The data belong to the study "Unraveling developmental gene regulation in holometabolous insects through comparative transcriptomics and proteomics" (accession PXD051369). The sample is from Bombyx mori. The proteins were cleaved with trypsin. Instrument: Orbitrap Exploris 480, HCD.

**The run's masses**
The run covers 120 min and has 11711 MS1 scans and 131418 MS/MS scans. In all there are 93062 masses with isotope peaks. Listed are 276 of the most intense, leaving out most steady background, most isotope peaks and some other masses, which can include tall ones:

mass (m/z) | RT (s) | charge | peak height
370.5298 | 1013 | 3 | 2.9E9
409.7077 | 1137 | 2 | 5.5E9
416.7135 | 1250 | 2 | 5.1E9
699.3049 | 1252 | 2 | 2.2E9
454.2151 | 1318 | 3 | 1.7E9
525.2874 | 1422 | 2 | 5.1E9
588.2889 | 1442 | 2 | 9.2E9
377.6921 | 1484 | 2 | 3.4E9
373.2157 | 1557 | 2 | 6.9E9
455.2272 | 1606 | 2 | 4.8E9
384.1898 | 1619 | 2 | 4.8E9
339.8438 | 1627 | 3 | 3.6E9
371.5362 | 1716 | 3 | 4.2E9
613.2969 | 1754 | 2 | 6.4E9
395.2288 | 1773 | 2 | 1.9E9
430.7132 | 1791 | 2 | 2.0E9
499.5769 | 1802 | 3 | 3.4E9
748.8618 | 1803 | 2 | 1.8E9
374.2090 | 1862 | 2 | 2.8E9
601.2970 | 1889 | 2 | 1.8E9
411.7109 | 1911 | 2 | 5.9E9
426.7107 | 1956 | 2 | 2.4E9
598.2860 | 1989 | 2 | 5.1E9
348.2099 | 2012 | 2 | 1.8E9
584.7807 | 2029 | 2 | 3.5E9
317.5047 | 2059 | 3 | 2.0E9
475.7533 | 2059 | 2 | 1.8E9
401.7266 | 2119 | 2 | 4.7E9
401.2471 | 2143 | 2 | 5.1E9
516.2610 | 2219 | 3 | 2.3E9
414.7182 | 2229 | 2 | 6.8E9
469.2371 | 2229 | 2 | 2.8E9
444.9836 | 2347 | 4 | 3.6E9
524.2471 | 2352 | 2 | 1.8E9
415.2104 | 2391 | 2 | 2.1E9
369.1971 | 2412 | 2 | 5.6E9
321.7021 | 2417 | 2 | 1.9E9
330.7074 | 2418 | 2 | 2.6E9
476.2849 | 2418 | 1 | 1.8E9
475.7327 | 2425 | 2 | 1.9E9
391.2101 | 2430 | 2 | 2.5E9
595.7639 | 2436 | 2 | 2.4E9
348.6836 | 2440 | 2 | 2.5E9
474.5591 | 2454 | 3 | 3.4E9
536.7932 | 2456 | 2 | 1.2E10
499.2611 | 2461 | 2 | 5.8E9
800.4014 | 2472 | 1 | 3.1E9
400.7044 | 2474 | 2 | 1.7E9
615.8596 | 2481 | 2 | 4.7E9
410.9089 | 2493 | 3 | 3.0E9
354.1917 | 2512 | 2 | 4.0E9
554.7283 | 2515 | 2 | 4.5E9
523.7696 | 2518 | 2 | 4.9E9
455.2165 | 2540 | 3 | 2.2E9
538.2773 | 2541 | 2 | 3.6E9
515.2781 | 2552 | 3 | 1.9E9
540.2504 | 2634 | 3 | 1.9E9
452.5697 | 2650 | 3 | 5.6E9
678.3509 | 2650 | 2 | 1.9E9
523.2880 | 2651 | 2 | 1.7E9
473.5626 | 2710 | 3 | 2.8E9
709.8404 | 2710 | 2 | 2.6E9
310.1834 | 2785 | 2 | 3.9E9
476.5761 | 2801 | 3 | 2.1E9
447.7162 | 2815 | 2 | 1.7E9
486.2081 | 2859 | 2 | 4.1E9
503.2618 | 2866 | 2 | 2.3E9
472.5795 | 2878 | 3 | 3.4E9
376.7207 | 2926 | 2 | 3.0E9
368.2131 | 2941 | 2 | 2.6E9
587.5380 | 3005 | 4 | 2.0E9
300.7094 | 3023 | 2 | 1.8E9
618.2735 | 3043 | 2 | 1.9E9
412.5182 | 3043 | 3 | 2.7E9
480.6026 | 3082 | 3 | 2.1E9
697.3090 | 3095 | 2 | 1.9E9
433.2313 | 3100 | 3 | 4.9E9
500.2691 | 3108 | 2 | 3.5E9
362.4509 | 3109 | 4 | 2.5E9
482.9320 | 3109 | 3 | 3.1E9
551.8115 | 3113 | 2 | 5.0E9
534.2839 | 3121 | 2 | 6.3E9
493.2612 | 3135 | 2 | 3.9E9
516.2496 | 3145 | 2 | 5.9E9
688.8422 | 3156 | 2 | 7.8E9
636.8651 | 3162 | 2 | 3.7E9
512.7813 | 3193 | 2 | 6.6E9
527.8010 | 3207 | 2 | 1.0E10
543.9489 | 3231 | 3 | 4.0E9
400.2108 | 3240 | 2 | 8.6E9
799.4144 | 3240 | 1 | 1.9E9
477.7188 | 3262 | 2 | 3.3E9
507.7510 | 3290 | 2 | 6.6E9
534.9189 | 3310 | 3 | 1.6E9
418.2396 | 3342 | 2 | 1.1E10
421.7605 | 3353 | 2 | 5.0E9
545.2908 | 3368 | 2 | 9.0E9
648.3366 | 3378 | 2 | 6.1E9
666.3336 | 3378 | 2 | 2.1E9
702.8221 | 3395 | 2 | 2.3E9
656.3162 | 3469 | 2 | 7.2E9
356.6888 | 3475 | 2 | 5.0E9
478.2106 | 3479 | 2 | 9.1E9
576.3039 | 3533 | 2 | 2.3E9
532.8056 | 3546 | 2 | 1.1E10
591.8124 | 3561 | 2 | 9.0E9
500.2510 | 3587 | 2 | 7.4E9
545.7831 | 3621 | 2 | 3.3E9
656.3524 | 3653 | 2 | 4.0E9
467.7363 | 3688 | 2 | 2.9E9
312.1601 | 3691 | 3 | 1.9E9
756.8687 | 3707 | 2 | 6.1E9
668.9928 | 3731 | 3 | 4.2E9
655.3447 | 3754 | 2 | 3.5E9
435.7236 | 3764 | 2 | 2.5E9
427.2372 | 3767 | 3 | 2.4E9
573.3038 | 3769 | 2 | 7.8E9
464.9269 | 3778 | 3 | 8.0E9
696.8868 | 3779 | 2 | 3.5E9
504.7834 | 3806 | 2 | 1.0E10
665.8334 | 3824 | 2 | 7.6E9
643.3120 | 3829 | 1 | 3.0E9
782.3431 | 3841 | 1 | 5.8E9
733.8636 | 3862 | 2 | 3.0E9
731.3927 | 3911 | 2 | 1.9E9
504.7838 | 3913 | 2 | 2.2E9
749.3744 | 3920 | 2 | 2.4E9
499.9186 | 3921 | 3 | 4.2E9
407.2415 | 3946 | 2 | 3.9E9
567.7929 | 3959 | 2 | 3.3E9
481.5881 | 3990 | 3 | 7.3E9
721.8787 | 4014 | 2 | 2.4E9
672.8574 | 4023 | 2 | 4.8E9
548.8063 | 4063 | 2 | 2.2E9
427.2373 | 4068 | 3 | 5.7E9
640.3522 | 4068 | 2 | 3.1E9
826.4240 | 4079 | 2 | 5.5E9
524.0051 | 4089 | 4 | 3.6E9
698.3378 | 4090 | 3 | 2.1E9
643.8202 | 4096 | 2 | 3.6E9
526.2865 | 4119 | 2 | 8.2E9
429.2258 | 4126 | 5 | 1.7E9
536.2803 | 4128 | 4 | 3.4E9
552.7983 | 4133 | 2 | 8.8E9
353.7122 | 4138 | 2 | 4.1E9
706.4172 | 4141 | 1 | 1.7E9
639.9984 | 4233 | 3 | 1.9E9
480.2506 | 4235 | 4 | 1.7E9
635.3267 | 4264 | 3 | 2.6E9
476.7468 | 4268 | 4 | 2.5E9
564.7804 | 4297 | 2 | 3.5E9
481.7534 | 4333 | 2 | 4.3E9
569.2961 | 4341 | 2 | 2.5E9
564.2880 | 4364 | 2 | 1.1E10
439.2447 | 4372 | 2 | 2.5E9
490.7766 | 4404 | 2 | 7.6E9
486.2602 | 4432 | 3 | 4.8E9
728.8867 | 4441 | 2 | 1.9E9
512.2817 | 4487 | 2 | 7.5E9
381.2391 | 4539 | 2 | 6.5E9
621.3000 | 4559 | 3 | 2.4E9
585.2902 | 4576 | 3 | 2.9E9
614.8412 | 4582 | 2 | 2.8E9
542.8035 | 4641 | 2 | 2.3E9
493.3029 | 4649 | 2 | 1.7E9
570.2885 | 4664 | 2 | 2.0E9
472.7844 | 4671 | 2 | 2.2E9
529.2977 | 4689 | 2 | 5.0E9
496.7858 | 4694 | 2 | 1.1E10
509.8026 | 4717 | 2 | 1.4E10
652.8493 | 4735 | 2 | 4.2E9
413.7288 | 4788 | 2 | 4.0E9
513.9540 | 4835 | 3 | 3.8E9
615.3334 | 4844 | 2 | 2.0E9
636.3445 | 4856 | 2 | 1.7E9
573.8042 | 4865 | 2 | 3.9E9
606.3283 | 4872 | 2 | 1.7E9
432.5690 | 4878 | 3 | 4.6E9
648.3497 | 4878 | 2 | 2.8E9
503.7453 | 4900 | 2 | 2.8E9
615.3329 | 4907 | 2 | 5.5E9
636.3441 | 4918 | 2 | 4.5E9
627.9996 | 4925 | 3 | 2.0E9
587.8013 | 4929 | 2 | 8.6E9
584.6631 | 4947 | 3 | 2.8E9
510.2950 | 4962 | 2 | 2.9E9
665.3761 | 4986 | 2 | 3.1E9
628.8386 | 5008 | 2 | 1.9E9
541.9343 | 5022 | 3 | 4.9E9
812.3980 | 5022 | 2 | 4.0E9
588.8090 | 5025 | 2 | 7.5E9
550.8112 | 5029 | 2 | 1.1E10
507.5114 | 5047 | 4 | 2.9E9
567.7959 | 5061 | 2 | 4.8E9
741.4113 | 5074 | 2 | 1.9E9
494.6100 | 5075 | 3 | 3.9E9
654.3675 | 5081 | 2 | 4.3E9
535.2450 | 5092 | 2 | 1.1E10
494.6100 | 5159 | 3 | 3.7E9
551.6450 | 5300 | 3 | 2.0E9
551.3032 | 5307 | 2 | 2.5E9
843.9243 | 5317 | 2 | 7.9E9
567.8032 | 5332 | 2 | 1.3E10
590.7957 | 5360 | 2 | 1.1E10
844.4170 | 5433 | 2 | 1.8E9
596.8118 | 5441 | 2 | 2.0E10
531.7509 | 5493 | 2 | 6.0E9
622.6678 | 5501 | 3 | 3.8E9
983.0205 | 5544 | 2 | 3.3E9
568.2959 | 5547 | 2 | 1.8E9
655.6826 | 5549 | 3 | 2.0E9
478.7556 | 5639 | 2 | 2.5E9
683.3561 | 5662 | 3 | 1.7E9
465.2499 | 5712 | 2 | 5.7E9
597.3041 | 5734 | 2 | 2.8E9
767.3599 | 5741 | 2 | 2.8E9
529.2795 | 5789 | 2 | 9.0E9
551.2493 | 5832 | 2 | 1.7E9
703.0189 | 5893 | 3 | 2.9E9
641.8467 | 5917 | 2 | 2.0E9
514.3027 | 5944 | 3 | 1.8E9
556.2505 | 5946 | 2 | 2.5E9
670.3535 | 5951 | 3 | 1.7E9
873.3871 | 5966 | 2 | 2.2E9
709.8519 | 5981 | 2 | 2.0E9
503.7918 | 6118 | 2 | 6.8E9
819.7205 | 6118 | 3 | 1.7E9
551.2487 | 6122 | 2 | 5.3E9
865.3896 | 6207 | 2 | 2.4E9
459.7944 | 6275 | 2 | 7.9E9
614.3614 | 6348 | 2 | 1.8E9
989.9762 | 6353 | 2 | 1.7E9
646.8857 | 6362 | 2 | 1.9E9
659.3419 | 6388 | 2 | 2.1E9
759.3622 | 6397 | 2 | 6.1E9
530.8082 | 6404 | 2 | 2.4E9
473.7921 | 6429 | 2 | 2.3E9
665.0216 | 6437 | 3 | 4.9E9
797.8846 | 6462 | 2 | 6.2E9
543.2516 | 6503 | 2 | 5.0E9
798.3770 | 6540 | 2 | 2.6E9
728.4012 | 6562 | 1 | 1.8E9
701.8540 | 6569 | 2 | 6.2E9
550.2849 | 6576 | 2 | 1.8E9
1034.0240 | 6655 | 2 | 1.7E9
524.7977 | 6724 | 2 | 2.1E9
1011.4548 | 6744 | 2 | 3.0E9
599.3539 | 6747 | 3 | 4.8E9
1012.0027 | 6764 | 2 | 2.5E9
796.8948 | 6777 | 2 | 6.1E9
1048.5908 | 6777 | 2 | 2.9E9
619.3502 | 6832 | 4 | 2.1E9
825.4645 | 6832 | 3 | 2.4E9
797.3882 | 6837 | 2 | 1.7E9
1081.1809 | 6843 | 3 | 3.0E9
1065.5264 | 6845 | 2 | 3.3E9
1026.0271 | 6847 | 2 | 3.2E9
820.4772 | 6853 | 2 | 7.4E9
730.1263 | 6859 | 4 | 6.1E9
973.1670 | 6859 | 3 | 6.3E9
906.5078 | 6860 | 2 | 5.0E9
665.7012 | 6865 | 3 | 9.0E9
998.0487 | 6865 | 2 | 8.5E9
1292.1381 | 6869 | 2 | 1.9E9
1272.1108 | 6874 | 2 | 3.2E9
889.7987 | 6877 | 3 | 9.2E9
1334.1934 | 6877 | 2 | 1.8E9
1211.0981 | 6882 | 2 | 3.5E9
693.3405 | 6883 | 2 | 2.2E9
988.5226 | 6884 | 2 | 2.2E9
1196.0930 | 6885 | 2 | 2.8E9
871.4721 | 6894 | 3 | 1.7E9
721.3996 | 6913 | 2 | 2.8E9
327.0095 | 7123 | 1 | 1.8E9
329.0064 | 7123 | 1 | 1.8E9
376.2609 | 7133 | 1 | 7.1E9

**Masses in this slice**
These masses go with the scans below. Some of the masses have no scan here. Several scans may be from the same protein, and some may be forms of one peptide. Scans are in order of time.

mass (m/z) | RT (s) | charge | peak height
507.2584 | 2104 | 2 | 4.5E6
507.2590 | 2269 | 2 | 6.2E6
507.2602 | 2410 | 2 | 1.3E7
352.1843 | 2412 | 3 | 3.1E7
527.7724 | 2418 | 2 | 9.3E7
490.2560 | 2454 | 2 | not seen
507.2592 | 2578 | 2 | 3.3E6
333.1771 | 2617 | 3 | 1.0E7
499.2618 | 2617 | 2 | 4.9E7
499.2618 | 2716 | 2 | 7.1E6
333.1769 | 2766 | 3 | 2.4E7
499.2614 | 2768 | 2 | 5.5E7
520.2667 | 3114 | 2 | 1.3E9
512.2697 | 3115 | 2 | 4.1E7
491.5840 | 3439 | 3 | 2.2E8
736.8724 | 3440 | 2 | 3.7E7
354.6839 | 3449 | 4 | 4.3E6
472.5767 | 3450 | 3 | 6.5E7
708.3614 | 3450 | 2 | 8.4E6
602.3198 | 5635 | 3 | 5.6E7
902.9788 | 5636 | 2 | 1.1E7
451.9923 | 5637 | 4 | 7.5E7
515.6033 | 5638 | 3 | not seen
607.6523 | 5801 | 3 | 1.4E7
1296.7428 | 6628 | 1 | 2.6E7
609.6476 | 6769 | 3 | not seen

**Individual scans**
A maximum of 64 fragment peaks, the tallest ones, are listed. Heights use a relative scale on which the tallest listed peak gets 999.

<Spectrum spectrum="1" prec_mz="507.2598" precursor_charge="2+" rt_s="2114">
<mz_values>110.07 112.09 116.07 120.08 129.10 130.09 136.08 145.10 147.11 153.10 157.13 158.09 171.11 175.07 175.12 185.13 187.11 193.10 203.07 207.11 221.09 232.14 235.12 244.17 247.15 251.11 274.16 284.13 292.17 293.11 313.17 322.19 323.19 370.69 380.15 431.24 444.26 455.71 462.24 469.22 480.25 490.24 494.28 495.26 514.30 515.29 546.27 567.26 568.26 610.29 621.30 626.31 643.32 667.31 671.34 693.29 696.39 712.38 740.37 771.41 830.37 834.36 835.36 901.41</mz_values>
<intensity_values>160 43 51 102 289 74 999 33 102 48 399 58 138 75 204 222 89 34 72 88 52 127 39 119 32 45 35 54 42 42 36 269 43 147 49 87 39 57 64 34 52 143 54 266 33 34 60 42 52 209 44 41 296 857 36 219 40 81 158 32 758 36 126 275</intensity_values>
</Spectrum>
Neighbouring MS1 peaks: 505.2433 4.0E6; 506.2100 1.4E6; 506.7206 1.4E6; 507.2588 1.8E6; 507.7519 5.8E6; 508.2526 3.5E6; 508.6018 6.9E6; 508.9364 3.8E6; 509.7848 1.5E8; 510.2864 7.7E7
Likeliest peptide: DSVFAPH[+15.9949]PK, long shot; alternatively DSVFAP[+15.9949]HPK, long shot
Positional isomers that this scan does not fully resolve.
Source protein: Vitellogenin (VG, Q27309), if the peptide is right
Fragment annotation (top candidate): 147.11 is y1 | 244.17 is y2 | 494.28 is y4 | 712.38 is y6 | 203.07 is b2 | 129.10 is y1-H2O | 130.09 is y1-NH3 | 284.13 is b3-H2O | 175.07 is a2 | 110.07 is imm. H | 120.08 is imm. F

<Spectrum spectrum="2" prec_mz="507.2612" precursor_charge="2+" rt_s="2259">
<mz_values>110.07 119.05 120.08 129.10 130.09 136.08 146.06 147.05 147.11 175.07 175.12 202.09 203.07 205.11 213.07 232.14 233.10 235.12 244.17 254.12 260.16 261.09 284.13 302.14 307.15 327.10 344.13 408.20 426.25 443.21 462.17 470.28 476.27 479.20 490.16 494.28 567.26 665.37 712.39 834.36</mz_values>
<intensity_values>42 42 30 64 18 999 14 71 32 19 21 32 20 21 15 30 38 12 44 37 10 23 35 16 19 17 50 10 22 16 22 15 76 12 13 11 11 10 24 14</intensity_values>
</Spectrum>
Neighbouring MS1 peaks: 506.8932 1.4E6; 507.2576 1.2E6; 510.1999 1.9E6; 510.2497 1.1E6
Likeliest peptide: DSVFAPH[+15.9949]PK, long shot; alternatively DSVFAP[+15.9949]HPK, long shot
Positional isomers that this scan does not fully resolve.
Source protein: Vitellogenin (VG, Q27309), if the peptide is right
Fragment annotation (top candidate): 147.11 is y1 | 244.17 is y2 | 494.28 is y4 | 712.39 is y6 | 203.07 is b2 | 302.14 is b3 | 129.10 is y1-H2O | 130.09 is y1-NH3 | 476.27 is y4-H2O | 284.13 is b3-H2O | 175.07 is a2 | 110.07 is imm. H | 120.08 is imm. F

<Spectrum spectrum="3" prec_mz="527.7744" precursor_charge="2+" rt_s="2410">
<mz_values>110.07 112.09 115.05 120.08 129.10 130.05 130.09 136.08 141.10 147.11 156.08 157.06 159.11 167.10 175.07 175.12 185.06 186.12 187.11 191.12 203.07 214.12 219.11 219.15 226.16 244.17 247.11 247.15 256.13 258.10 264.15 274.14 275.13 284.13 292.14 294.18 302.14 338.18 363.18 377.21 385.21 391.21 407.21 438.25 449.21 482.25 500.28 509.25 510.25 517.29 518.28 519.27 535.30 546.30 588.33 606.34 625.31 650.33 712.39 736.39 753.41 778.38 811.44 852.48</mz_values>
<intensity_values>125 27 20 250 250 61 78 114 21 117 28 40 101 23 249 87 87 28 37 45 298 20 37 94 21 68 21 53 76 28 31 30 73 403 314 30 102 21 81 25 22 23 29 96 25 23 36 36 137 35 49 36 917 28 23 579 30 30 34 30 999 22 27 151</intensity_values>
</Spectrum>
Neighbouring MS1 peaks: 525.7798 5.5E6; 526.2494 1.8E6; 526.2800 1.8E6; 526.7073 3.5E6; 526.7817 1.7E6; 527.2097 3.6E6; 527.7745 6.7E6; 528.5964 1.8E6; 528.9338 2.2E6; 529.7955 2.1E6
Likeliest peptide: DSVFAPH[+57.0215]PK, very likely
Source protein: Vitellogenin (VG, Q27309)
Fragment annotation: 147.11 is y1 | 244.17 is y2 | 438.25 is y3 | 535.30 is y4 | 606.34 is y5 | 753.41 is y6 | 377.21 is y6(2+) | 852.48 is y7 | 203.07 is b2 | 302.14 is b3 | 449.21 is b4 | 129.10 is y1-H2O | 130.09 is y1-NH3 | 226.16 is y2-H2O | 517.29 is y4-H2O | 518.28 is y4-NH3 | 185.06 is b2-H2O | 284.13 is b3-H2O | 175.07 is a2 | 274.14 is a3 | 159.11 is SV-CO internal | 187.11 is SV internal | 191.12 is FA-CO internal | 219.11 is FA internal | 219.15 is VF-CO internal | 247.15 is VF internal | 264.15 is PH[+57.0215]-CO internal | 292.14 is PH[+57.0215] internal | 510.25 is FAPH[+57.0215] internal | 110.07 is imm. H | 120.08 is imm. F

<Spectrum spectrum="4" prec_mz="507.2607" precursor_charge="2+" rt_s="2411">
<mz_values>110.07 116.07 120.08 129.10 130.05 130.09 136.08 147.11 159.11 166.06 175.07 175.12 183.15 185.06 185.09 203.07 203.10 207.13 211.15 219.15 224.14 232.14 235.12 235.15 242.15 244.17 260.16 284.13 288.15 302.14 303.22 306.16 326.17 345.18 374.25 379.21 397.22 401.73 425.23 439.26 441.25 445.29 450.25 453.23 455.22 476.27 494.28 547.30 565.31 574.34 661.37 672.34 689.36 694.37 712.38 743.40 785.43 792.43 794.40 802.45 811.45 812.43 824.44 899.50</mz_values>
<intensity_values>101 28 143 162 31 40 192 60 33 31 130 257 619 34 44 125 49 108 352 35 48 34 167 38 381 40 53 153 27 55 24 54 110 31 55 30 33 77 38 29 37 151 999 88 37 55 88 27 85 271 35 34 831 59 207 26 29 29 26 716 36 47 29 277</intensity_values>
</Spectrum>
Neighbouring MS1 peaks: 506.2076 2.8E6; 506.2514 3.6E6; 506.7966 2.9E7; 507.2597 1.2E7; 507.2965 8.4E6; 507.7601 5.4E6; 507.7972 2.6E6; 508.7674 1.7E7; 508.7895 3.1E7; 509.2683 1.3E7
Likeliest peptide: DSVFAPHP[+15.9949]K, toss-up; alternatively DSVFAPH[+15.9949]PK, long shot
Positional isomers that this scan does not fully resolve.
Source protein: Vitellogenin (VG, Q27309), if the peptide is right
Fragment annotation (top candidate): 147.11 is y1 | 260.16 is y2 | 397.22 is y3 | 494.28 is y4 | 565.31 is y5 | 712.38 is y6 | 811.45 is y7 | 203.07 is b2 | 302.14 is b3 | 129.10 is y1-H2O | 130.09 is y1-NH3 | 242.15 is y2-H2O | 379.21 is y3-H2O | 476.27 is y4-H2O | 185.06 is b2-H2O | 284.13 is b3-H2O | 175.07 is a2 | 110.07 is imm. H | 120.08 is imm. F

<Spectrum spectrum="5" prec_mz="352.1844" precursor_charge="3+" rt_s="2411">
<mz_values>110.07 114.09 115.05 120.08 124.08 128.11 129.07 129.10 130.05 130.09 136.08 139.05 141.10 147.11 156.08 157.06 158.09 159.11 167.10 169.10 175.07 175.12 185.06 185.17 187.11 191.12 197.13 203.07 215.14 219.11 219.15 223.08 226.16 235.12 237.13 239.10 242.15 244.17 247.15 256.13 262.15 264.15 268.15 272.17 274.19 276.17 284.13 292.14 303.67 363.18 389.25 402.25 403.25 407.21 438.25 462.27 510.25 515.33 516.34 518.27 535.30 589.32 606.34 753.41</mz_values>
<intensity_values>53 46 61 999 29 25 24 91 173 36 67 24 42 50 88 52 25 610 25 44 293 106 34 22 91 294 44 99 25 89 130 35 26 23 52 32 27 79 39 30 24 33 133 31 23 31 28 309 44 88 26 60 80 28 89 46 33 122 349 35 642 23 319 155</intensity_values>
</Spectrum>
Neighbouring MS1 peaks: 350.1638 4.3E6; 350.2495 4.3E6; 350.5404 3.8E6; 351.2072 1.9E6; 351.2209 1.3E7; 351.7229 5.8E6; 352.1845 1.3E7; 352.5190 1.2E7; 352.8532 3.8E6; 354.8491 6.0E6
Same neutral mass as scan 3, at another charge and at about the same time. Shared peaks include scan 3's b2, y1, y2, y3, y4, y5 and y6.
Likeliest peptide: DSVFAPH[+57.0215]PK, likely
Source protein: Vitellogenin (VG, Q27309), if the peptide is right
Fragment annotation: 147.11 is y1 | 244.17 is y2 | 438.25 is y3 | 535.30 is y4 | 268.15 is y4(2+) | 606.34 is y5 | 303.67 is y5(2+) | 753.41 is y6 | 203.07 is b2 | 129.10 is y1-H2O | 130.09 is y1-NH3 | 226.16 is y2-H2O | 185.06 is b2-H2O | 284.13 is b3-H2O | 175.07 is a2 | 141.10 is AP-CO internal | 159.11 is SV-CO internal | 169.10 is AP internal | 187.11 is SV internal | 191.12 is FA-CO internal | 219.11 is FA internal | 219.15 is VF-CO internal | 247.15 is VF internal | 264.15 is PH[+57.0215]-CO internal | 292.14 is PH[+57.0215] internal | 363.18 is APH[+57.0215] internal | 510.25 is FAPH[+57.0215] internal | 110.07 is imm. H | 120.08 is imm. F

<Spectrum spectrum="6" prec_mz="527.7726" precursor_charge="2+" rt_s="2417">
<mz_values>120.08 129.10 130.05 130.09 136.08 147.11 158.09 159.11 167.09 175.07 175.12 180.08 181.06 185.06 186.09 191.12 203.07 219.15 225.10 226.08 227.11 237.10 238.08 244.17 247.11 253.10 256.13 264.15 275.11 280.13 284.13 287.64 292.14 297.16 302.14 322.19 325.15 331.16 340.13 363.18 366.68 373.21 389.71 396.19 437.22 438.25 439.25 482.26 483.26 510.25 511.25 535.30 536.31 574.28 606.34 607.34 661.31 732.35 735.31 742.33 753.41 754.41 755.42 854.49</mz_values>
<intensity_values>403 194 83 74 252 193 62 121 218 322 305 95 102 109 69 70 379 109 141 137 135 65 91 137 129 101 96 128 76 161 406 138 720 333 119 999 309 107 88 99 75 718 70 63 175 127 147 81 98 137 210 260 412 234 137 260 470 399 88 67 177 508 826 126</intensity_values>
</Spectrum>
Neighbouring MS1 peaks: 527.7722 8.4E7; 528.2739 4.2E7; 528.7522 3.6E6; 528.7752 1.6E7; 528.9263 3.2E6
The same precursor as scan 3 and at about the same time. Recurring here: scan 3's b2, b3, y1, y2, y3, y4, y5 and y6.
Likeliest peptide: DSVFAPH[+57.0215]PK, very likely
Source protein: Vitellogenin (VG, Q27309)
Fragment annotation: 147.11 is y1 | 244.17 is y2 | 438.25 is y3 | 535.30 is y4 | 606.34 is y5 | 753.41 is y6 | 203.07 is b2 | 302.14 is b3 | 129.10 is y1-H2O | 130.09 is y1-NH3 | 185.06 is b2-H2O | 284.13 is b3-H2O | 175.07 is a2 | 363.18 is APH[+57.0215] internal | 510.25 is FAPH[+57.0215] internal | 120.08 is imm. F

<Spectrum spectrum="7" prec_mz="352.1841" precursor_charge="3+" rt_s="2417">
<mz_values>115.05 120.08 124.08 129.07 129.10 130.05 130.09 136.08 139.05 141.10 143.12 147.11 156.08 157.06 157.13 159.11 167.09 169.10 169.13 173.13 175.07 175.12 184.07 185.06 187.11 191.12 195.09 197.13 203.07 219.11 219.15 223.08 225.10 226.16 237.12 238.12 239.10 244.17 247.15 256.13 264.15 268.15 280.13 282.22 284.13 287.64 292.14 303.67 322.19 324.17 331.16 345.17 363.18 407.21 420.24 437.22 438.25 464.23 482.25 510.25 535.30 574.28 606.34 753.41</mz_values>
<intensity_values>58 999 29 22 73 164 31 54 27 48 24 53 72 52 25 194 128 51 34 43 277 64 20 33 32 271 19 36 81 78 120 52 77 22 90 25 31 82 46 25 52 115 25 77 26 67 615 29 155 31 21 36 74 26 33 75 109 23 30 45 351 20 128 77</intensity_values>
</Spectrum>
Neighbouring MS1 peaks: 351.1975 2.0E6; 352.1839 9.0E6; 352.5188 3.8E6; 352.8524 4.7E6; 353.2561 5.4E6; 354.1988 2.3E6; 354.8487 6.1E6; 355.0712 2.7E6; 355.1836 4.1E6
Same neutral mass as scan 6, at another charge and at about the same time. Recurring here: that scan's b2, y1, y2, y3, y4, y5 and y6.
Likeliest peptide: DSVFAPH[+57.0215]PK, likely
Source protein: Vitellogenin (VG, Q27309), if the peptide is right
Fragment annotation: 147.11 is y1 | 244.17 is y2 | 438.25 is y3 | 535.30 is y4 | 268.15 is y4(2+) | 606.34 is y5 | 303.67 is y5(2+) | 753.41 is y6 | 203.07 is b2 | 129.10 is y1-H2O | 130.09 is y1-NH3 | 226.16 is y2-H2O | 420.24 is y3-H2O | 185.06 is b2-H2O | 284.13 is b3-H2O | 175.07 is a2 | 141.10 is AP-CO internal | 159.11 is SV-CO internal | 169.10 is AP internal | 187.11 is SV internal | 191.12 is FA-CO internal | 219.11 is FA internal | 219.15 is VF-CO internal | 247.15 is VF internal | 264.15 is PH[+57.0215]-CO internal | 292.14 is PH[+57.0215] internal | 363.18 is APH[+57.0215] internal | 510.25 is FAPH[+57.0215] internal | 120.08 is imm. F

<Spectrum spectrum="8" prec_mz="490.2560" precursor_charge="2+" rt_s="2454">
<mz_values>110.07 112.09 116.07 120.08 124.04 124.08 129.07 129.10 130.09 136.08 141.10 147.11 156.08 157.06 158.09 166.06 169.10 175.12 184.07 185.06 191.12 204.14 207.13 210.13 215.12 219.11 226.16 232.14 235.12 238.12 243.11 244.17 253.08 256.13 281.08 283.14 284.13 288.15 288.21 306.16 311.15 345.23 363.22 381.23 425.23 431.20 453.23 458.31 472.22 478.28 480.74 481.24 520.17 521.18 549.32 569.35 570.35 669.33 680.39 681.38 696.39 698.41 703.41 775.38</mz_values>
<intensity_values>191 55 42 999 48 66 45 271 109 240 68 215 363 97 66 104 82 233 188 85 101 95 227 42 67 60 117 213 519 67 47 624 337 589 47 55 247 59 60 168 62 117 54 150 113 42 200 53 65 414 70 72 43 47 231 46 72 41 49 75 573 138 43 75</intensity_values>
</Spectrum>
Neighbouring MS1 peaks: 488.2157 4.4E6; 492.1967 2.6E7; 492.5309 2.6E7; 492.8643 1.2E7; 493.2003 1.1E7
Likeliest peptide: D[-18.0106]SVFAPHPK, toss-up; alternatively DS[-18.0106]VFAPHPK, long shot
Positional isomers that this scan does not fully resolve.
Source protein: Vitellogenin (VG, Q27309)
Fragment annotation (top candidate): 147.11 is y1 | 244.17 is y2 | 381.23 is y3 | 478.28 is y4 | 549.32 is y5 | 696.39 is y6 | 185.06 is b2 | 284.13 is b3 | 431.20 is b4 | 129.10 is y1-H2O | 130.09 is y1-NH3 | 226.16 is y2-H2O | 363.22 is y3-H2O | 157.06 is a2 | 256.13 is a3 | 141.10 is AP-CO internal | 169.10 is AP internal | 191.12 is FA-CO internal | 207.13 is PH-CO internal | 219.11 is FA internal | 235.12 is PH internal | 306.16 is APH internal | 453.23 is FAPH internal | 110.07 is imm. H | 120.08 is imm. F

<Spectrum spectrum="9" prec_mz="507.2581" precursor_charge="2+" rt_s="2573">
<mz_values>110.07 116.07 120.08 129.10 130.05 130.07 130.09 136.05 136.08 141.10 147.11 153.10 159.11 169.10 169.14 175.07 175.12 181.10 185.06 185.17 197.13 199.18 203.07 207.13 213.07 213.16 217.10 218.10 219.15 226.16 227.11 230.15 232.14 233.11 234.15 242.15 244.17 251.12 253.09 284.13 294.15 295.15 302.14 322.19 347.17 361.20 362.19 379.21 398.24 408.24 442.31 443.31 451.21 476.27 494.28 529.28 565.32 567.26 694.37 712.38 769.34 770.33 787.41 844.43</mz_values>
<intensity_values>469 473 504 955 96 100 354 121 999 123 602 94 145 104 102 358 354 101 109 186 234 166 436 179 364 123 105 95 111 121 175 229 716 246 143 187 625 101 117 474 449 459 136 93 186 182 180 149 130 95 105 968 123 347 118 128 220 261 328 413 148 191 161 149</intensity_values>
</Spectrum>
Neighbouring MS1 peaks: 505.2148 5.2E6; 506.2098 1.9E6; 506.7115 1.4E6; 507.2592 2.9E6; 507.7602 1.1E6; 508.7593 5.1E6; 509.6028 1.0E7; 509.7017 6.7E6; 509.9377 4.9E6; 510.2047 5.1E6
Relative to scan 6, the neutral mass is about 41.03 Da lighter. Recurring here: scan 6's b2, b3, y1 and y2. Moved by the same mass: that scan's y4 to 494.28, y5 to 565.32, y6 to 712.38.
Likeliest peptide: DSVFAPH[+15.9949]PK, likely; alternatively DSVFAP[+15.9949]HPK, long shot
Positional isomers that this scan does not fully resolve.
Source protein: Vitellogenin (VG, Q27309), if the peptide is right
Fragment annotation (top candidate): 147.11 is y1 | 244.17 is y2 | 494.28 is y4 | 565.32 is y5 | 712.38 is y6 | 203.07 is b2 | 302.14 is b3 | 129.10 is y1-H2O | 130.09 is y1-NH3 | 226.16 is y2-H2O | 379.21 is y3-H2O | 476.27 is y4-H2O | 185.06 is b2-H2O | 284.13 is b3-H2O | 175.07 is a2 | 110.07 is imm. H | 120.08 is imm. F

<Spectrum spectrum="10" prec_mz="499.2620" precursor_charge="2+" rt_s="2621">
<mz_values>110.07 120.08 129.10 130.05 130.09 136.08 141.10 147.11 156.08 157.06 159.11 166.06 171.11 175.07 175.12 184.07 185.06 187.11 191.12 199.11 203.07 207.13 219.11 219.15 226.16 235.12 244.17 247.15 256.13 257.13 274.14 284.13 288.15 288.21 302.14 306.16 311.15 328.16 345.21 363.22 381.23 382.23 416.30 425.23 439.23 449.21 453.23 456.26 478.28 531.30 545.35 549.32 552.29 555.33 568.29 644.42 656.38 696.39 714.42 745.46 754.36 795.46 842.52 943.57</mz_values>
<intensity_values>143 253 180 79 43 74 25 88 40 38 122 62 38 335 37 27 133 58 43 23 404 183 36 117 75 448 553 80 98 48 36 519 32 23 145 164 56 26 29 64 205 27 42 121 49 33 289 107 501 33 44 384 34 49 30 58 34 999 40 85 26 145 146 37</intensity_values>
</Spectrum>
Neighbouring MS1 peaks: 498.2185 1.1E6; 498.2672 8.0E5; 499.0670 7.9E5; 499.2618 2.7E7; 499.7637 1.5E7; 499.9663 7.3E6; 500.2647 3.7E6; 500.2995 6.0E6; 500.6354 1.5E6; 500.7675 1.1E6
Against scan 6, the neutral mass is about 57.02 Da lighter. The peaks in common include scan 6's b2, b3, y1 and y2. Moved by the same mass: scan 6's y3 to 381.23, y4 to 478.28, y5 to 549.32, y6 to 696.39.
Likeliest peptide: DSVFAPHPK, near certain
Source protein: Vitellogenin (VG, Q27309)
Fragment annotation: 147.11 is y1 | 244.17 is y2 | 381.23 is y3 | 478.28 is y4 | 549.32 is y5 | 696.39 is y6 | 795.46 is y7 | 203.07 is b2 | 302.14 is b3 | 449.21 is b4 | 754.36 is b7 | 129.10 is y1-H2O | 130.09 is y1-NH3 | 226.16 is y2-H2O | 363.22 is y3-H2O | 185.06 is b2-H2O | 284.13 is b3-H2O | 175.07 is a2 | 274.14 is a3 | 159.11 is SV-CO internal | 187.11 is SV internal | 191.12 is FA-CO internal | 207.13 is PH-CO internal | 219.11 is FA internal | 219.15 is VF-CO internal | 235.12 is PH internal | 247.15 is VF internal | 306.16 is APH internal | 453.23 is FAPH internal | 110.07 is imm. H | 120.08 is imm. F
Likely co-fragmented peptide: KAANAVTPTVELRK [z=3] - 416.30 is y3 | 456.26 is b5 | 545.35 is y4 | 555.33 is b6 | 656.38 is b7 | 745.46 is y6 | 842.52 is y7 | 943.57 is y8

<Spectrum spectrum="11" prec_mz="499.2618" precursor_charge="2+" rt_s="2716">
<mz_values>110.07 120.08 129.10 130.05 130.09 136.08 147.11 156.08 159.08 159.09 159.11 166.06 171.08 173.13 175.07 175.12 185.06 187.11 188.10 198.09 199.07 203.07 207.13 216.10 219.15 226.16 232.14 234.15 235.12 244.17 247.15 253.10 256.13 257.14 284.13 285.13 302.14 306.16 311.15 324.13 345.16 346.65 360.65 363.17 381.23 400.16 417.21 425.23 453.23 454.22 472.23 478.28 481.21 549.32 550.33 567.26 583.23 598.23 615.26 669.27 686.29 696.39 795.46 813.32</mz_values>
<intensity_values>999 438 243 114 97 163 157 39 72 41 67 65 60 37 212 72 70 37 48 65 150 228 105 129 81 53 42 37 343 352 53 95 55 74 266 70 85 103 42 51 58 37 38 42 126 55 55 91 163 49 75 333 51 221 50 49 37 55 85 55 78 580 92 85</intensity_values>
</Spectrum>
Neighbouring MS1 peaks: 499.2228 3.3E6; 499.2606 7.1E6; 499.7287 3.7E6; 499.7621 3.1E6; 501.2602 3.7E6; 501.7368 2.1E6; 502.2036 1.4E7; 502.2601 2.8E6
The same precursor as scan 10, but 2 min later. Shared peaks include that scan's b3, y1, y2, y3, y4, y5, y6 and y7.
Likeliest peptide: DSVFAPHPK, near certain
Source protein: Vitellogenin (VG, Q27309)
Fragment annotation: 147.11 is y1 | 244.17 is y2 | 381.23 is y3 | 478.28 is y4 | 549.32 is y5 | 696.39 is y6 | 795.46 is y7 | 203.07 is b2 | 302.14 is b3 | 129.10 is y1-H2O | 130.09 is y1-NH3 | 226.16 is y2-H2O | 185.06 is b2-H2O | 284.13 is b3-H2O | 175.07 is a2 | 159.11 is SV-CO internal | 187.11 is SV internal | 207.13 is PH-CO internal | 219.15 is VF-CO internal | 235.12 is PH internal | 247.15 is VF internal | 306.16 is APH internal | 453.23 is FAPH internal | 110.07 is imm. H | 120.08 is imm. F

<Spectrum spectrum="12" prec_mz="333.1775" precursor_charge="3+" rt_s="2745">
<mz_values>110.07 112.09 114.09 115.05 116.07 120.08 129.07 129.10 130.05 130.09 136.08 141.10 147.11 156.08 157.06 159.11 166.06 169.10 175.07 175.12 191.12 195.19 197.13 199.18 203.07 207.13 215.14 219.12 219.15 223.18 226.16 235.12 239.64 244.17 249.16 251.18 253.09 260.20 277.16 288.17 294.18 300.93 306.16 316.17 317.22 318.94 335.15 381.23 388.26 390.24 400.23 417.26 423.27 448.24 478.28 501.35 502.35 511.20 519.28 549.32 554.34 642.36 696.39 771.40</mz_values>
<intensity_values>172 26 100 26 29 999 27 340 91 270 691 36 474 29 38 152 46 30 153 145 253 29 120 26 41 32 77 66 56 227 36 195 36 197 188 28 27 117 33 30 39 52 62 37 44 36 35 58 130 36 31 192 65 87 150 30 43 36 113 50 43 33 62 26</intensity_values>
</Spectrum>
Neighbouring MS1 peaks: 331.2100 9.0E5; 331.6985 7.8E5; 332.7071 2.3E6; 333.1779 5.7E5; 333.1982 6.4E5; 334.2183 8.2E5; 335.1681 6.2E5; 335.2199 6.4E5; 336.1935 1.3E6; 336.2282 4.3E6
The same neutral mass as scan 10, at another charge, but 2 min later. The peaks in common include scan 10's b2, y1, y2, y3, y4, y5 and y6.
Likeliest peptide: DSVFAPHPK, near certain
Source protein: Vitellogenin (VG, Q27309)
Fragment annotation: 147.11 is y1 | 244.17 is y2 | 381.23 is y3 | 191.12 is y3(2+) | 478.28 is y4 | 239.64 is y4(2+) | 549.32 is y5 | 696.39 is y6 | 203.07 is b2 | 129.10 is y1-H2O | 130.09 is y1-NH3 | 226.16 is y2-H2O | 175.07 is a2 | 141.10 is AP-CO internal | 169.10 is AP internal | 207.13 is PH-CO internal | 219.12 is FA internal | 235.12 is PH internal | 306.16 is APH internal | 316.17 is FAP internal | 110.07 is imm. H | 120.08 is imm. F

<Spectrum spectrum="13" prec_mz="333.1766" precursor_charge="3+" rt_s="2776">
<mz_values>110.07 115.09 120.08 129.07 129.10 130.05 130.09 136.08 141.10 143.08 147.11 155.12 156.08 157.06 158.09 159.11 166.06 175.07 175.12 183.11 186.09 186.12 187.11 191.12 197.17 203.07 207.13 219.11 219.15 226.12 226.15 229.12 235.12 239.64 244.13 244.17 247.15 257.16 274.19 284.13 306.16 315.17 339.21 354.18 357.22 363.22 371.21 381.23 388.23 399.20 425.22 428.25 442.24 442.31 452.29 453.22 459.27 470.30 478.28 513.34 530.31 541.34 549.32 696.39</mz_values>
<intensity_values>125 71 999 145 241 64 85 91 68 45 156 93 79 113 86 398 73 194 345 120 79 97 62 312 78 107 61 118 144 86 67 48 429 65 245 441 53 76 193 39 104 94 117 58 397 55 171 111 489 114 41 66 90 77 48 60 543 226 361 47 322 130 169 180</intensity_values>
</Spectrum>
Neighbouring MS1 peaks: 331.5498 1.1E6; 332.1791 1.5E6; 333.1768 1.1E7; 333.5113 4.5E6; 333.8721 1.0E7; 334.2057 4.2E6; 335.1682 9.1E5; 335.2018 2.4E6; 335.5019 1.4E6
Same neutral mass as scan 11, in a different charge state. Recurring here: that scan's b2, y1, y2, y3, y4, y5 and y6.
Likeliest peptide: DSVFAPHPK, near certain
Source protein: Vitellogenin (VG, Q27309)
Fragment annotation: 147.11 is y1 | 244.17 is y2 | 381.23 is y3 | 191.12 is y3(2+) | 478.28 is y4 | 239.64 is y4(2+) | 549.32 is y5 | 696.39 is y6 | 203.07 is b2 | 129.10 is y1-H2O | 130.09 is y1-NH3 | 226.15 is y2-H2O | 363.22 is y3-H2O | 284.13 is b3-H2O | 175.07 is a2 | 306.16 is APH internal | 110.07 is imm. H | 120.08 is imm. F
Likely co-fragmented peptide: KDLLAANVR [z=3] - 175.12 is y1 | 244.13 is b2 | 274.19 is y2 | 357.22 is b3 | 388.23 is y3 | 459.27 is y4 | 470.30 is b4 | 530.31 is y5 | 541.34 is b5

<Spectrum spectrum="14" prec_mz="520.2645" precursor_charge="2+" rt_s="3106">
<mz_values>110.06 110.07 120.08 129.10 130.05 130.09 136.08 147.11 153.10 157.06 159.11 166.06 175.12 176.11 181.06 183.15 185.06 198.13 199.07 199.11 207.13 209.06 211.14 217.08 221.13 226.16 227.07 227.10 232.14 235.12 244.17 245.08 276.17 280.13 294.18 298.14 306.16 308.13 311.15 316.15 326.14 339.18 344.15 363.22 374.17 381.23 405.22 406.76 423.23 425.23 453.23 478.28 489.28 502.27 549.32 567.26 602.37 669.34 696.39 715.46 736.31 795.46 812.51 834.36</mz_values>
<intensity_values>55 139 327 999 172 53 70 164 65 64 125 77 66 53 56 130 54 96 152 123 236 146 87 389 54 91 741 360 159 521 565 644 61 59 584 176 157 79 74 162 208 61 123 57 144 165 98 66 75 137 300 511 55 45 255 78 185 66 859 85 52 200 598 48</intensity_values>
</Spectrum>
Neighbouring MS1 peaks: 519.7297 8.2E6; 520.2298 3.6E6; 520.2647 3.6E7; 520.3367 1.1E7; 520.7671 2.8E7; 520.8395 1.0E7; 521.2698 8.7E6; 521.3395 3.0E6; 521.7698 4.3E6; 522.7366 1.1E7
Against scan 12, this peptide measures about 42.00 Da heavier. The peaks in common include that scan's y1, y2, y3, y4, y5 and y6. Shifted by that mass: that scan's b2 to 245.08.
Likeliest peptide: [+42.0106]-DSVFAPHPK, likely
Source protein: Vitellogenin (VG, Q27309), if the peptide is right
Fragment annotation: 147.11 is y1 | 244.17 is y2 | 381.23 is y3 | 478.28 is y4 | 549.32 is y5 | 696.39 is y6 | 795.46 is y7 | 245.08 is b2 | 344.15 is b3 | 129.10 is y1-H2O | 130.09 is y1-NH3 | 226.16 is y2-H2O | 363.22 is y3-H2O | 227.07 is b2-H2O | 326.14 is b3-H2O | 130.05 is a1 | 217.08 is a2 | 316.15 is a3 | 207.13 is PH-CO internal | 235.12 is PH internal | 306.16 is APH internal | 405.22 is SVFA internal | 453.23 is FAPH internal | 110.07 is imm. H | 120.08 is imm. F

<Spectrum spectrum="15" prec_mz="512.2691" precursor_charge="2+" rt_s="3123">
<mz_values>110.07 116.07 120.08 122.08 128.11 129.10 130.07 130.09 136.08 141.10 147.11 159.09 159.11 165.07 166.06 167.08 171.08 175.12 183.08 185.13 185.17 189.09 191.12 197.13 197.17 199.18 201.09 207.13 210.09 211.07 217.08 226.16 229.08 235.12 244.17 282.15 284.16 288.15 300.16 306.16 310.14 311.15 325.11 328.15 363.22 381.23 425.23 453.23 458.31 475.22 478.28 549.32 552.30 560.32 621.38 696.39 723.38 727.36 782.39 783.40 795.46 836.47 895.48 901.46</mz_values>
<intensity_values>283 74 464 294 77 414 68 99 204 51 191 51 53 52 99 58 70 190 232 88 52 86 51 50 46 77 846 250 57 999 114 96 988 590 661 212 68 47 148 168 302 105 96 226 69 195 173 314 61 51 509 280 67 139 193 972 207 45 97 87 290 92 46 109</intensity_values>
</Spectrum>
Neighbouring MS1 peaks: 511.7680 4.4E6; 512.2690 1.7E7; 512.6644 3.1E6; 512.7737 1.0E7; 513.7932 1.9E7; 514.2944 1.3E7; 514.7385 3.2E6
Against scan 12, this peptide measures about 26.01 Da heavier. The peaks in common include scan 12's y1, y2, y3, y4, y5 and y6. Shifted by that mass: scan 12's b2 to 229.08.
Likeliest peptide: [+26.0157]-DSVFAPHPK, very likely
Source protein: Vitellogenin (VG, Q27309)
Fragment annotation: 147.11 is y1 | 244.17 is y2 | 381.23 is y3 | 478.28 is y4 | 549.32 is y5 | 696.39 is y6 | 795.46 is y7 | 229.08 is b2 | 328.15 is b3 | 475.22 is b4 | 129.10 is y1-H2O | 130.09 is y1-NH3 | 226.16 is y2-H2O | 363.22 is y3-H2O | 211.07 is b2-H2O | 310.14 is b3-H2O | 201.09 is a2 | 300.16 is a3 | 207.13 is PH-CO internal | 235.12 is PH internal | 306.16 is APH internal | 453.23 is FAPH internal | 110.07 is imm. H | 120.08 is imm. F

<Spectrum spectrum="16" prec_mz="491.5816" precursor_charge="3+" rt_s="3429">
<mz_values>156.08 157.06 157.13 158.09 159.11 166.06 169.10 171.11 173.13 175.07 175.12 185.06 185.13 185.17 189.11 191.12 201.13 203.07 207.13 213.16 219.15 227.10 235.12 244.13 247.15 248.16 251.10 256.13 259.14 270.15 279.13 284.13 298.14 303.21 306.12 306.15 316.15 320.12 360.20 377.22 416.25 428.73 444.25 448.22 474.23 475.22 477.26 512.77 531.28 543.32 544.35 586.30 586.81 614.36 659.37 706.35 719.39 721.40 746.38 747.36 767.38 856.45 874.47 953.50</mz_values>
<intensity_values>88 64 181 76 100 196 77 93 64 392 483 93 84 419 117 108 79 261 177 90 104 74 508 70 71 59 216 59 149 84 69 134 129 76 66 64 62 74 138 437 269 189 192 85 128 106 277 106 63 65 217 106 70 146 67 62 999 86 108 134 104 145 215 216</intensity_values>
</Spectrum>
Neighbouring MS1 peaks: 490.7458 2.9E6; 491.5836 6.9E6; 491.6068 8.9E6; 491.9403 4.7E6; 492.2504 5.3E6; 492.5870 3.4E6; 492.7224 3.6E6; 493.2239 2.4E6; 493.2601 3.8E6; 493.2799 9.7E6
Relative to scan 3, the neutral mass is about 418.19 Da heavier. The peaks in common include scan 3's b2. Moved by the same mass: scan 3's y3 to 856.45 (y6 here), y4 to 953.50 (y7 here).
Likeliest peptide: DSVFAPHPK[+57.0215]FDR, likely; alternatively DSVFAPHPKFD[+57.0215]R, long shot
Positional isomers that this scan does not fully resolve.
Source protein: Vitellogenin (VG, Q27309), if the peptide is right
Fragment annotation (top candidate): 175.12 is y1 | 719.39 is y5 | 360.20 is y5(2+) | 856.45 is y6 | 428.73 is y6(2+) | 953.50 is y7 | 477.26 is y7(2+) | 512.77 is y8(2+) | 203.07 is b2 | 158.09 is y1-NH3 | 185.06 is b2-H2O | 284.13 is b3-H2O | 175.07 is a2

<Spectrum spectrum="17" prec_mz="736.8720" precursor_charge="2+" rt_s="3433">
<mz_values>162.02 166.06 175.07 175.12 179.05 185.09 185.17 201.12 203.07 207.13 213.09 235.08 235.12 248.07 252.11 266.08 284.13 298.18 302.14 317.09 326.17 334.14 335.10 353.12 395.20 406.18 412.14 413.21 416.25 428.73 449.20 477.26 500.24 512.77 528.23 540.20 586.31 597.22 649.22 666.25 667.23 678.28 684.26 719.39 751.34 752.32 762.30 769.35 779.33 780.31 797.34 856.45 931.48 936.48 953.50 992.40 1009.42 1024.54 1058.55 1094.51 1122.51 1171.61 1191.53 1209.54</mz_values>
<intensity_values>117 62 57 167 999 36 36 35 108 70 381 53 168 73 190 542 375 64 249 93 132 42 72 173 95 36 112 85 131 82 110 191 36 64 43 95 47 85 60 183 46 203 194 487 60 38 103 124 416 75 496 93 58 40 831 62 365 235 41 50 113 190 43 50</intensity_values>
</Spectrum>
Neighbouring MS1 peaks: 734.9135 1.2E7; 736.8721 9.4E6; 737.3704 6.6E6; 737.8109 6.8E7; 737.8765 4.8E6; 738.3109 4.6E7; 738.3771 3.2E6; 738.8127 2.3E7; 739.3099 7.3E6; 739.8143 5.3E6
Against scan 3, this peptide measures about 418.20 Da heavier. The peaks in common include that scan's b2, b3 and b4. Moved by the same mass, divided by the ion's charge: that scan's y3 to 856.45 (y6 here), y4 to 953.50 (y7 here), y5 to 1024.54 (y8 here), y6 to 1171.61 (y9 here), y6(2+) to 586.31 (y9(2+) here).
Likeliest peptide: DSVFAPHPK[+57.0215]FDR, likely; alternatively DSVFAPHPKFD[+57.0215]R, long shot
Positional isomers that this scan does not fully resolve.
Source protein: Vitellogenin (VG, Q27309), if the peptide is right
Fragment annotation (top candidate): 175.12 is y1 | 719.39 is y5 | 856.45 is y6 | 428.73 is y6(2+) | 953.50 is y7 | 477.26 is y7(2+) | 1024.54 is y8 | 512.77 is y8(2+) | 1171.61 is y9 | 586.31 is y9(2+) | 203.07 is b2 | 302.14 is b3 | 449.20 is b4 | 936.48 is y7-NH3 | 284.13 is b3-H2O | 175.07 is a2

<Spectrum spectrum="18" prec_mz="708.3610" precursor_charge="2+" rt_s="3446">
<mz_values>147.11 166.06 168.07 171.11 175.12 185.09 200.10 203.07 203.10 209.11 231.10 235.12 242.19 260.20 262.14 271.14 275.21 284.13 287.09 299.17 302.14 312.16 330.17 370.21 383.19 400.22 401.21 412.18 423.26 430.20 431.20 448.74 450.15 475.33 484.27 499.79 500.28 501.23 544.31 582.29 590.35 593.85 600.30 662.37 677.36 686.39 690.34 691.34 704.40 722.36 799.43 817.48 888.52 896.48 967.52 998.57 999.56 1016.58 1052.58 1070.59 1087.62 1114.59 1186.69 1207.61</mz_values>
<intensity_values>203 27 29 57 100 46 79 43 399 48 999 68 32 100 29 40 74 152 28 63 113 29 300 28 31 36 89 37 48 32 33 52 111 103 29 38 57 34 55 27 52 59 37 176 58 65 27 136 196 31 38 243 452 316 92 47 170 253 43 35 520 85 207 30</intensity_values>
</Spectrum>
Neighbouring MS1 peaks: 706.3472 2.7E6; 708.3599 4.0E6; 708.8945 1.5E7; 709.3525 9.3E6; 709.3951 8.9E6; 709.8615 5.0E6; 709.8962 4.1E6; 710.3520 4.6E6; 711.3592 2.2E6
Relative to scan 3, the neutral mass is about 361.17 Da heavier. Recurring here: scan 3's b2 and b3. Moved by the same mass: scan 3's y3 to 799.43 (y6 here), y4 to 896.48 (y7 here), y5 to 967.52 (y8 here), y6 to 1114.59 (y9 here).
Likeliest peptide: DSVFAPHPKFDR, near certain
Source protein: Vitellogenin (VG, Q27309)
Fragment annotation: 175.12 is y1 | 662.37 is y5 | 799.43 is y6 | 400.22 is y6(2+) | 896.48 is y7 | 448.74 is y7(2+) | 967.52 is y8 | 484.27 is y8(2+) | 1114.59 is y9 | 203.07 is b2 | 302.14 is b3 | 284.13 is b3-H2O | 431.20 is b4-H2O
Likely co-fragmented peptide: TEVAQAINDSLKK [z=2] - 147.11 is y1 | 231.10 is b2 | 275.21 is y2 | 330.17 is b3 | 401.21 is b4 | 475.33 is y4 | 590.35 is y5 | 600.30 is b6 | 704.40 is y6 | 817.48 is y7 | 888.52 is y8 | 1016.58 is y9 | 1087.62 is y10 | 1186.69 is y11

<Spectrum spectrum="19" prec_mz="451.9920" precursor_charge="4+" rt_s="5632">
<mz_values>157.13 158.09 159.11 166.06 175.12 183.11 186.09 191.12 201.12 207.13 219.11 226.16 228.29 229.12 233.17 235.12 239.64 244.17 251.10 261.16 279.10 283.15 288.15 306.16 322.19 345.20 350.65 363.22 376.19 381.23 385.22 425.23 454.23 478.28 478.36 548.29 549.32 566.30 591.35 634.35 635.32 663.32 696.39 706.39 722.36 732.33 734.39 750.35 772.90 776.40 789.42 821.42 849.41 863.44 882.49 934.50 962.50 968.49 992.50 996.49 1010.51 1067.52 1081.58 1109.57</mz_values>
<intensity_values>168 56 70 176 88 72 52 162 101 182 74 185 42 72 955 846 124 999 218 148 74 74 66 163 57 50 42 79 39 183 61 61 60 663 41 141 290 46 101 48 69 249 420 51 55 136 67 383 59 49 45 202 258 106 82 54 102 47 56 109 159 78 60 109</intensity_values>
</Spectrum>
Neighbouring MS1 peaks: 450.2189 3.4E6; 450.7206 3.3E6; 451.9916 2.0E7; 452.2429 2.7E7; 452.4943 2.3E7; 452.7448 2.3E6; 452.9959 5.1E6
Relative to scan 12, this peptide measures about 807.43 Da heavier. The peaks in common include that scan's y2, y3, y3(2+), y4, y4(2+), y5 and y6. Moved by the same mass: that scan's b2 to 1010.51 (b8 here).
Likeliest peptide: FLDYLRDSVFAPHPK, near certain
Source protein: Vitellogenin (VG, Q27309)
Fragment annotation: 244.17 is y2 | 381.23 is y3 | 191.12 is y3(2+) | 478.28 is y4 | 239.64 is y4(2+) | 549.32 is y5 | 696.39 is y6 | 882.49 is y8 | 772.90 is y13(2+) | 261.16 is b2 | 376.19 is b3 | 1010.51 is b8 | 1109.57 is b9 | 226.16 is y2-H2O | 363.22 is y3-H2O | 706.39 is y12-H2O(2+) | 992.50 is b8-H2O | 821.42 is b14-NH3(2+) | 233.17 is a2 | 1081.58 is a9 | 201.12 is LD-CO internal | 207.13 is PH-CO internal | 219.11 is FA internal | 229.12 is LD internal | 235.12 is PH internal | 251.10 is DY-CO internal | 279.10 is DY internal | 306.16 is APH internal | 385.22 is LRD internal | 548.29 is DYLR internal

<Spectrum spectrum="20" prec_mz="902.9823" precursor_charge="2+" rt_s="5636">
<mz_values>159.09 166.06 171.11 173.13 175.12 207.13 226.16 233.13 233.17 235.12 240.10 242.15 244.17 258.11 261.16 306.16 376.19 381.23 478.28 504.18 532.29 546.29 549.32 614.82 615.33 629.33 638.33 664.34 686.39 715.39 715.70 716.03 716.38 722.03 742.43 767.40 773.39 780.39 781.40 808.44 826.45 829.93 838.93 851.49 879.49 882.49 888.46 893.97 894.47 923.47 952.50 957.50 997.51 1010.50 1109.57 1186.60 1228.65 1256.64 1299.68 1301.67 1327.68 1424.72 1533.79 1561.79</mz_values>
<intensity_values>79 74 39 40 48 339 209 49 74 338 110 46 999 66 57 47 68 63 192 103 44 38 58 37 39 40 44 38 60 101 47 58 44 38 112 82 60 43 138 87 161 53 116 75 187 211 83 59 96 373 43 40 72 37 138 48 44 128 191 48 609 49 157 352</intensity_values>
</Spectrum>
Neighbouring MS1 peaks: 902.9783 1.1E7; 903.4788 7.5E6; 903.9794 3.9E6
The same neutral mass as scan 19, in a different charge state and at about the same time. Recurring here: scan 19's b3, b8, b9, y2, y3, y4, y5 and y8.
Likeliest peptide: FLDYLRDSVFAPHPK, near certain
Source protein: Vitellogenin (VG, Q27309)
Fragment annotation: 244.17 is y2 | 381.23 is y3 | 478.28 is y4 | 549.32 is y5 | 882.49 is y8 | 997.51 is y9 | 715.39 is y12(2+) | 261.16 is b2 | 376.19 is b3 | 808.44 is b6 | 923.47 is b7 | 1010.50 is b8 | 1109.57 is b9 | 1256.64 is b10 | 1327.68 is b11 | 664.34 is b11(2+) | 1424.72 is b12 | 1561.79 is b13 | 781.40 is b13(2+) | 829.93 is b14(2+) | 226.16 is y2-H2O | 532.29 is y5-NH3 | 546.29 is b9-H2O(2+) | 233.17 is a2 | 1228.65 is a10 | 1299.68 is a11 | 1533.79 is a13 | 893.97 is precursor-H2O(2+) | 894.47 is precursor-NH3(2+) | 207.13 is PH-CO internal | 235.12 is PH internal | 306.16 is APH internal

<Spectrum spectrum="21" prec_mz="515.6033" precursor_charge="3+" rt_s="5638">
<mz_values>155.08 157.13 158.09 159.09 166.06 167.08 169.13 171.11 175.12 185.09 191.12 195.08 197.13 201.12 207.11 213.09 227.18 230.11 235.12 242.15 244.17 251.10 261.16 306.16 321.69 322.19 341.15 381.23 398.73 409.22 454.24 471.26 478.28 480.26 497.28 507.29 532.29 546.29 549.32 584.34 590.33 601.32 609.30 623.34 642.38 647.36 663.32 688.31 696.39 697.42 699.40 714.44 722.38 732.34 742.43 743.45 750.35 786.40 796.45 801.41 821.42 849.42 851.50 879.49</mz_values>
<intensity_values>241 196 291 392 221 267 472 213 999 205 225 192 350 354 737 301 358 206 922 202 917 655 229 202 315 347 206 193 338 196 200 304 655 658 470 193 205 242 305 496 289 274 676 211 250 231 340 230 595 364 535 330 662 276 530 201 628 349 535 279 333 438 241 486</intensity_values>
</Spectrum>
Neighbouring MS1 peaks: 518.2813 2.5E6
Relative to scan 19, the neutral mass is about 260.15 Da lighter. The peaks in common include scan 19's y2, y3, y3(2+), y4, y5 and y6. Moved by the same mass: scan 19's b8 to 750.35 (b6 here), b9 to 849.42 (b7 here).
Likeliest peptide: DYLRDSVFAPHPK, near certain
Source protein: Vitellogenin (VG, Q27309)
Fragment annotation: 244.17 is y2 | 381.23 is y3 | 191.12 is y3(2+) | 478.28 is y4 | 549.32 is y5 | 696.39 is y6 | 663.32 is b5 | 750.35 is b6 | 849.42 is b7 | 532.29 is y5-NH3 | 732.34 is b6-H2O | 251.10 is a2 | 821.42 is a7 | 306.16 is APH internal

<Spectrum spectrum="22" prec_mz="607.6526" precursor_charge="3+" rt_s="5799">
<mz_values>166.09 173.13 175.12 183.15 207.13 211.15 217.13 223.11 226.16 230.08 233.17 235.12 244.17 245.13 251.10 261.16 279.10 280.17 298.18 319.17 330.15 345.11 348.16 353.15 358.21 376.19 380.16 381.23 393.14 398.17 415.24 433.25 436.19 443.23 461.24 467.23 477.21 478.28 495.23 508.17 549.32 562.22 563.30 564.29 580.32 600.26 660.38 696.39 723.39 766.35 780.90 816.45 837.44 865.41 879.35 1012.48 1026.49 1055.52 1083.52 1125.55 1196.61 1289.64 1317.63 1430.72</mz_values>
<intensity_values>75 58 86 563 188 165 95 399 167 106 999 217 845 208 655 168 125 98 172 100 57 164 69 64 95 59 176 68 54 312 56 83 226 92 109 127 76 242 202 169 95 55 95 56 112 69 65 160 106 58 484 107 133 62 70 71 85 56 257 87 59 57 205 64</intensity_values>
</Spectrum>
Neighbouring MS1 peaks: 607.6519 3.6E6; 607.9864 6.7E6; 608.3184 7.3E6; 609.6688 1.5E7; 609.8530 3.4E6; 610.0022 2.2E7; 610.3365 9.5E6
Likeliest peptide: none found

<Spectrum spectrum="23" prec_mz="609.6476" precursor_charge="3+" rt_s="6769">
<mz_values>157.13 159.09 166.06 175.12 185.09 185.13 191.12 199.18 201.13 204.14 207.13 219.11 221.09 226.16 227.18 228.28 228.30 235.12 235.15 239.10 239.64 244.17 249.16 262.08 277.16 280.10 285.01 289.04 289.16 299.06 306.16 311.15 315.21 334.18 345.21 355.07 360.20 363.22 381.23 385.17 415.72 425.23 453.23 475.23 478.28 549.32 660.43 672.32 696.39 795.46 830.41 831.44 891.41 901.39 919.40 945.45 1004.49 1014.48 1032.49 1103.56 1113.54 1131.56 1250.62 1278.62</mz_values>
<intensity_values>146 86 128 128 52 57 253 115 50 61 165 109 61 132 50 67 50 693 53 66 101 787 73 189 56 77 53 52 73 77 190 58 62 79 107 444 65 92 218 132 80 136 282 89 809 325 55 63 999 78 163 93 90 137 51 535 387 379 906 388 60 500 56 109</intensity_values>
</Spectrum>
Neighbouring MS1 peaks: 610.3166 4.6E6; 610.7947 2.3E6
Compared with scan 20, this peptide measures about 21.97 Da heavier. Shared peaks include scan 20's y2, y3, y4 and y5. Moved by the same mass: that scan's b7 to 945.45, b8 to 1032.49, b9 to 1131.56, b10 to 1278.62.
Likeliest peptide: FLDYLRDSVFAPHPK + a sodium ion in place of a proton (+21.982 Da) (site open), very likely
Source protein: Vitellogenin (VG, Q27309)
Fragment annotation: 244.17 is y2 | 381.23 is y3 | 191.12 is y3(2+) | 478.28 is y4 | 239.64 is y4(2+) | 549.32 is y5 | 696.39 is y6 | 795.46 is y7 | 415.72 is b6(2+) | 945.45 is b7 | 1032.49 is b8 | 1131.56 is b9 | 1278.62 is b10 | 226.16 is y2-H2O | 363.22 is y3-H2O | 831.44 is y14-H2O(2+) | 1014.48 is b8-H2O | 1113.54 is b9-H2O | 1004.49 is a8 | 1103.56 is a9 | 1250.62 is a10 | 207.13 is PH-CO internal | 219.11 is FA internal | 235.12 is PH internal | 249.16 is YL-CO internal | 277.16 is YL internal | 306.16 is APH internal | 334.18 is SVF internal | 453.23 is FAPH internal

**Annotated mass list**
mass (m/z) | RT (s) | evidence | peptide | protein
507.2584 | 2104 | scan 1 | DSVFAPH[+15.9949]PK (only a guess) | VG, if the peptide is right
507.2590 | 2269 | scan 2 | DSVFAPH[+15.9949]PK (only a guess) | VG, if the peptide is right
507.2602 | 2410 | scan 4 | DSVFAPHP[+15.9949]K (only a guess) | VG, if the peptide is right
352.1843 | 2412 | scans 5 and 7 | DSVFAPH[+57.0215]PK (uncertain) | VG, if the peptide is right
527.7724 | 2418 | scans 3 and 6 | DSVFAPH[+57.0215]PK | VG
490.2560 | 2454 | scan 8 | D[-18.0106]SVFAPHPK (site uncertain) | VG
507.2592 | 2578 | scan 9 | DSVFAPH[+15.9949]PK (uncertain) | VG, if the peptide is right
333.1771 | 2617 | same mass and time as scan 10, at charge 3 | DSVFAPHPK | VG
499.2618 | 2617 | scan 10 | DSVFAPHPK | VG
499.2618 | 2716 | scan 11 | DSVFAPHPK | VG
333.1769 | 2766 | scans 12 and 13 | DSVFAPHPK | VG
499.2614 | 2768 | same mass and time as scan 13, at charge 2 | DSVFAPHPK | VG
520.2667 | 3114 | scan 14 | [+42.0106]-DSVFAPHPK (uncertain) | VG, if the peptide is right
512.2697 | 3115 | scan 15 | [+26.0157]-DSVFAPHPK | VG
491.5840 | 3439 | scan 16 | DSVFAPHPK[+57.0215]FDR (uncertain) | VG, if the peptide is right
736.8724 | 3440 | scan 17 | DSVFAPHPK[+57.0215]FDR (uncertain) | VG, if the peptide is right
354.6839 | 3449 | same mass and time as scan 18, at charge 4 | DSVFAPHPKFDR | VG
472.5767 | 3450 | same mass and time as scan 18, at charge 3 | DSVFAPHPKFDR | VG
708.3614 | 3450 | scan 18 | DSVFAPHPKFDR | VG
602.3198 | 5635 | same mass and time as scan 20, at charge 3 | FLDYLRDSVFAPHPK | VG
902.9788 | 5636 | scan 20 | FLDYLRDSVFAPHPK | VG
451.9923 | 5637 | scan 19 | FLDYLRDSVFAPHPK | VG
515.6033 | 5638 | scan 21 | DYLRDSVFAPHPK | VG
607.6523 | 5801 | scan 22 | unassigned | -
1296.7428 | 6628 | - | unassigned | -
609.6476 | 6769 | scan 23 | FLDYLRDSVFAPHPK with a sodium ion in place of a proton (+21.982 Da) (unlocalised) | VG

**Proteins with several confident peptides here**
- Scans 3, 6, 8, 10, 11, 12, 13, 15, 18, 19, 20, 21 and 23: 4 peptides of Vitellogenin (VG, Q27309). These scans cover residues 838-855 of its 1782 residues. Scans 1, 2, 4, 5, 7, 9, 14, 16 and 17 may belong here too.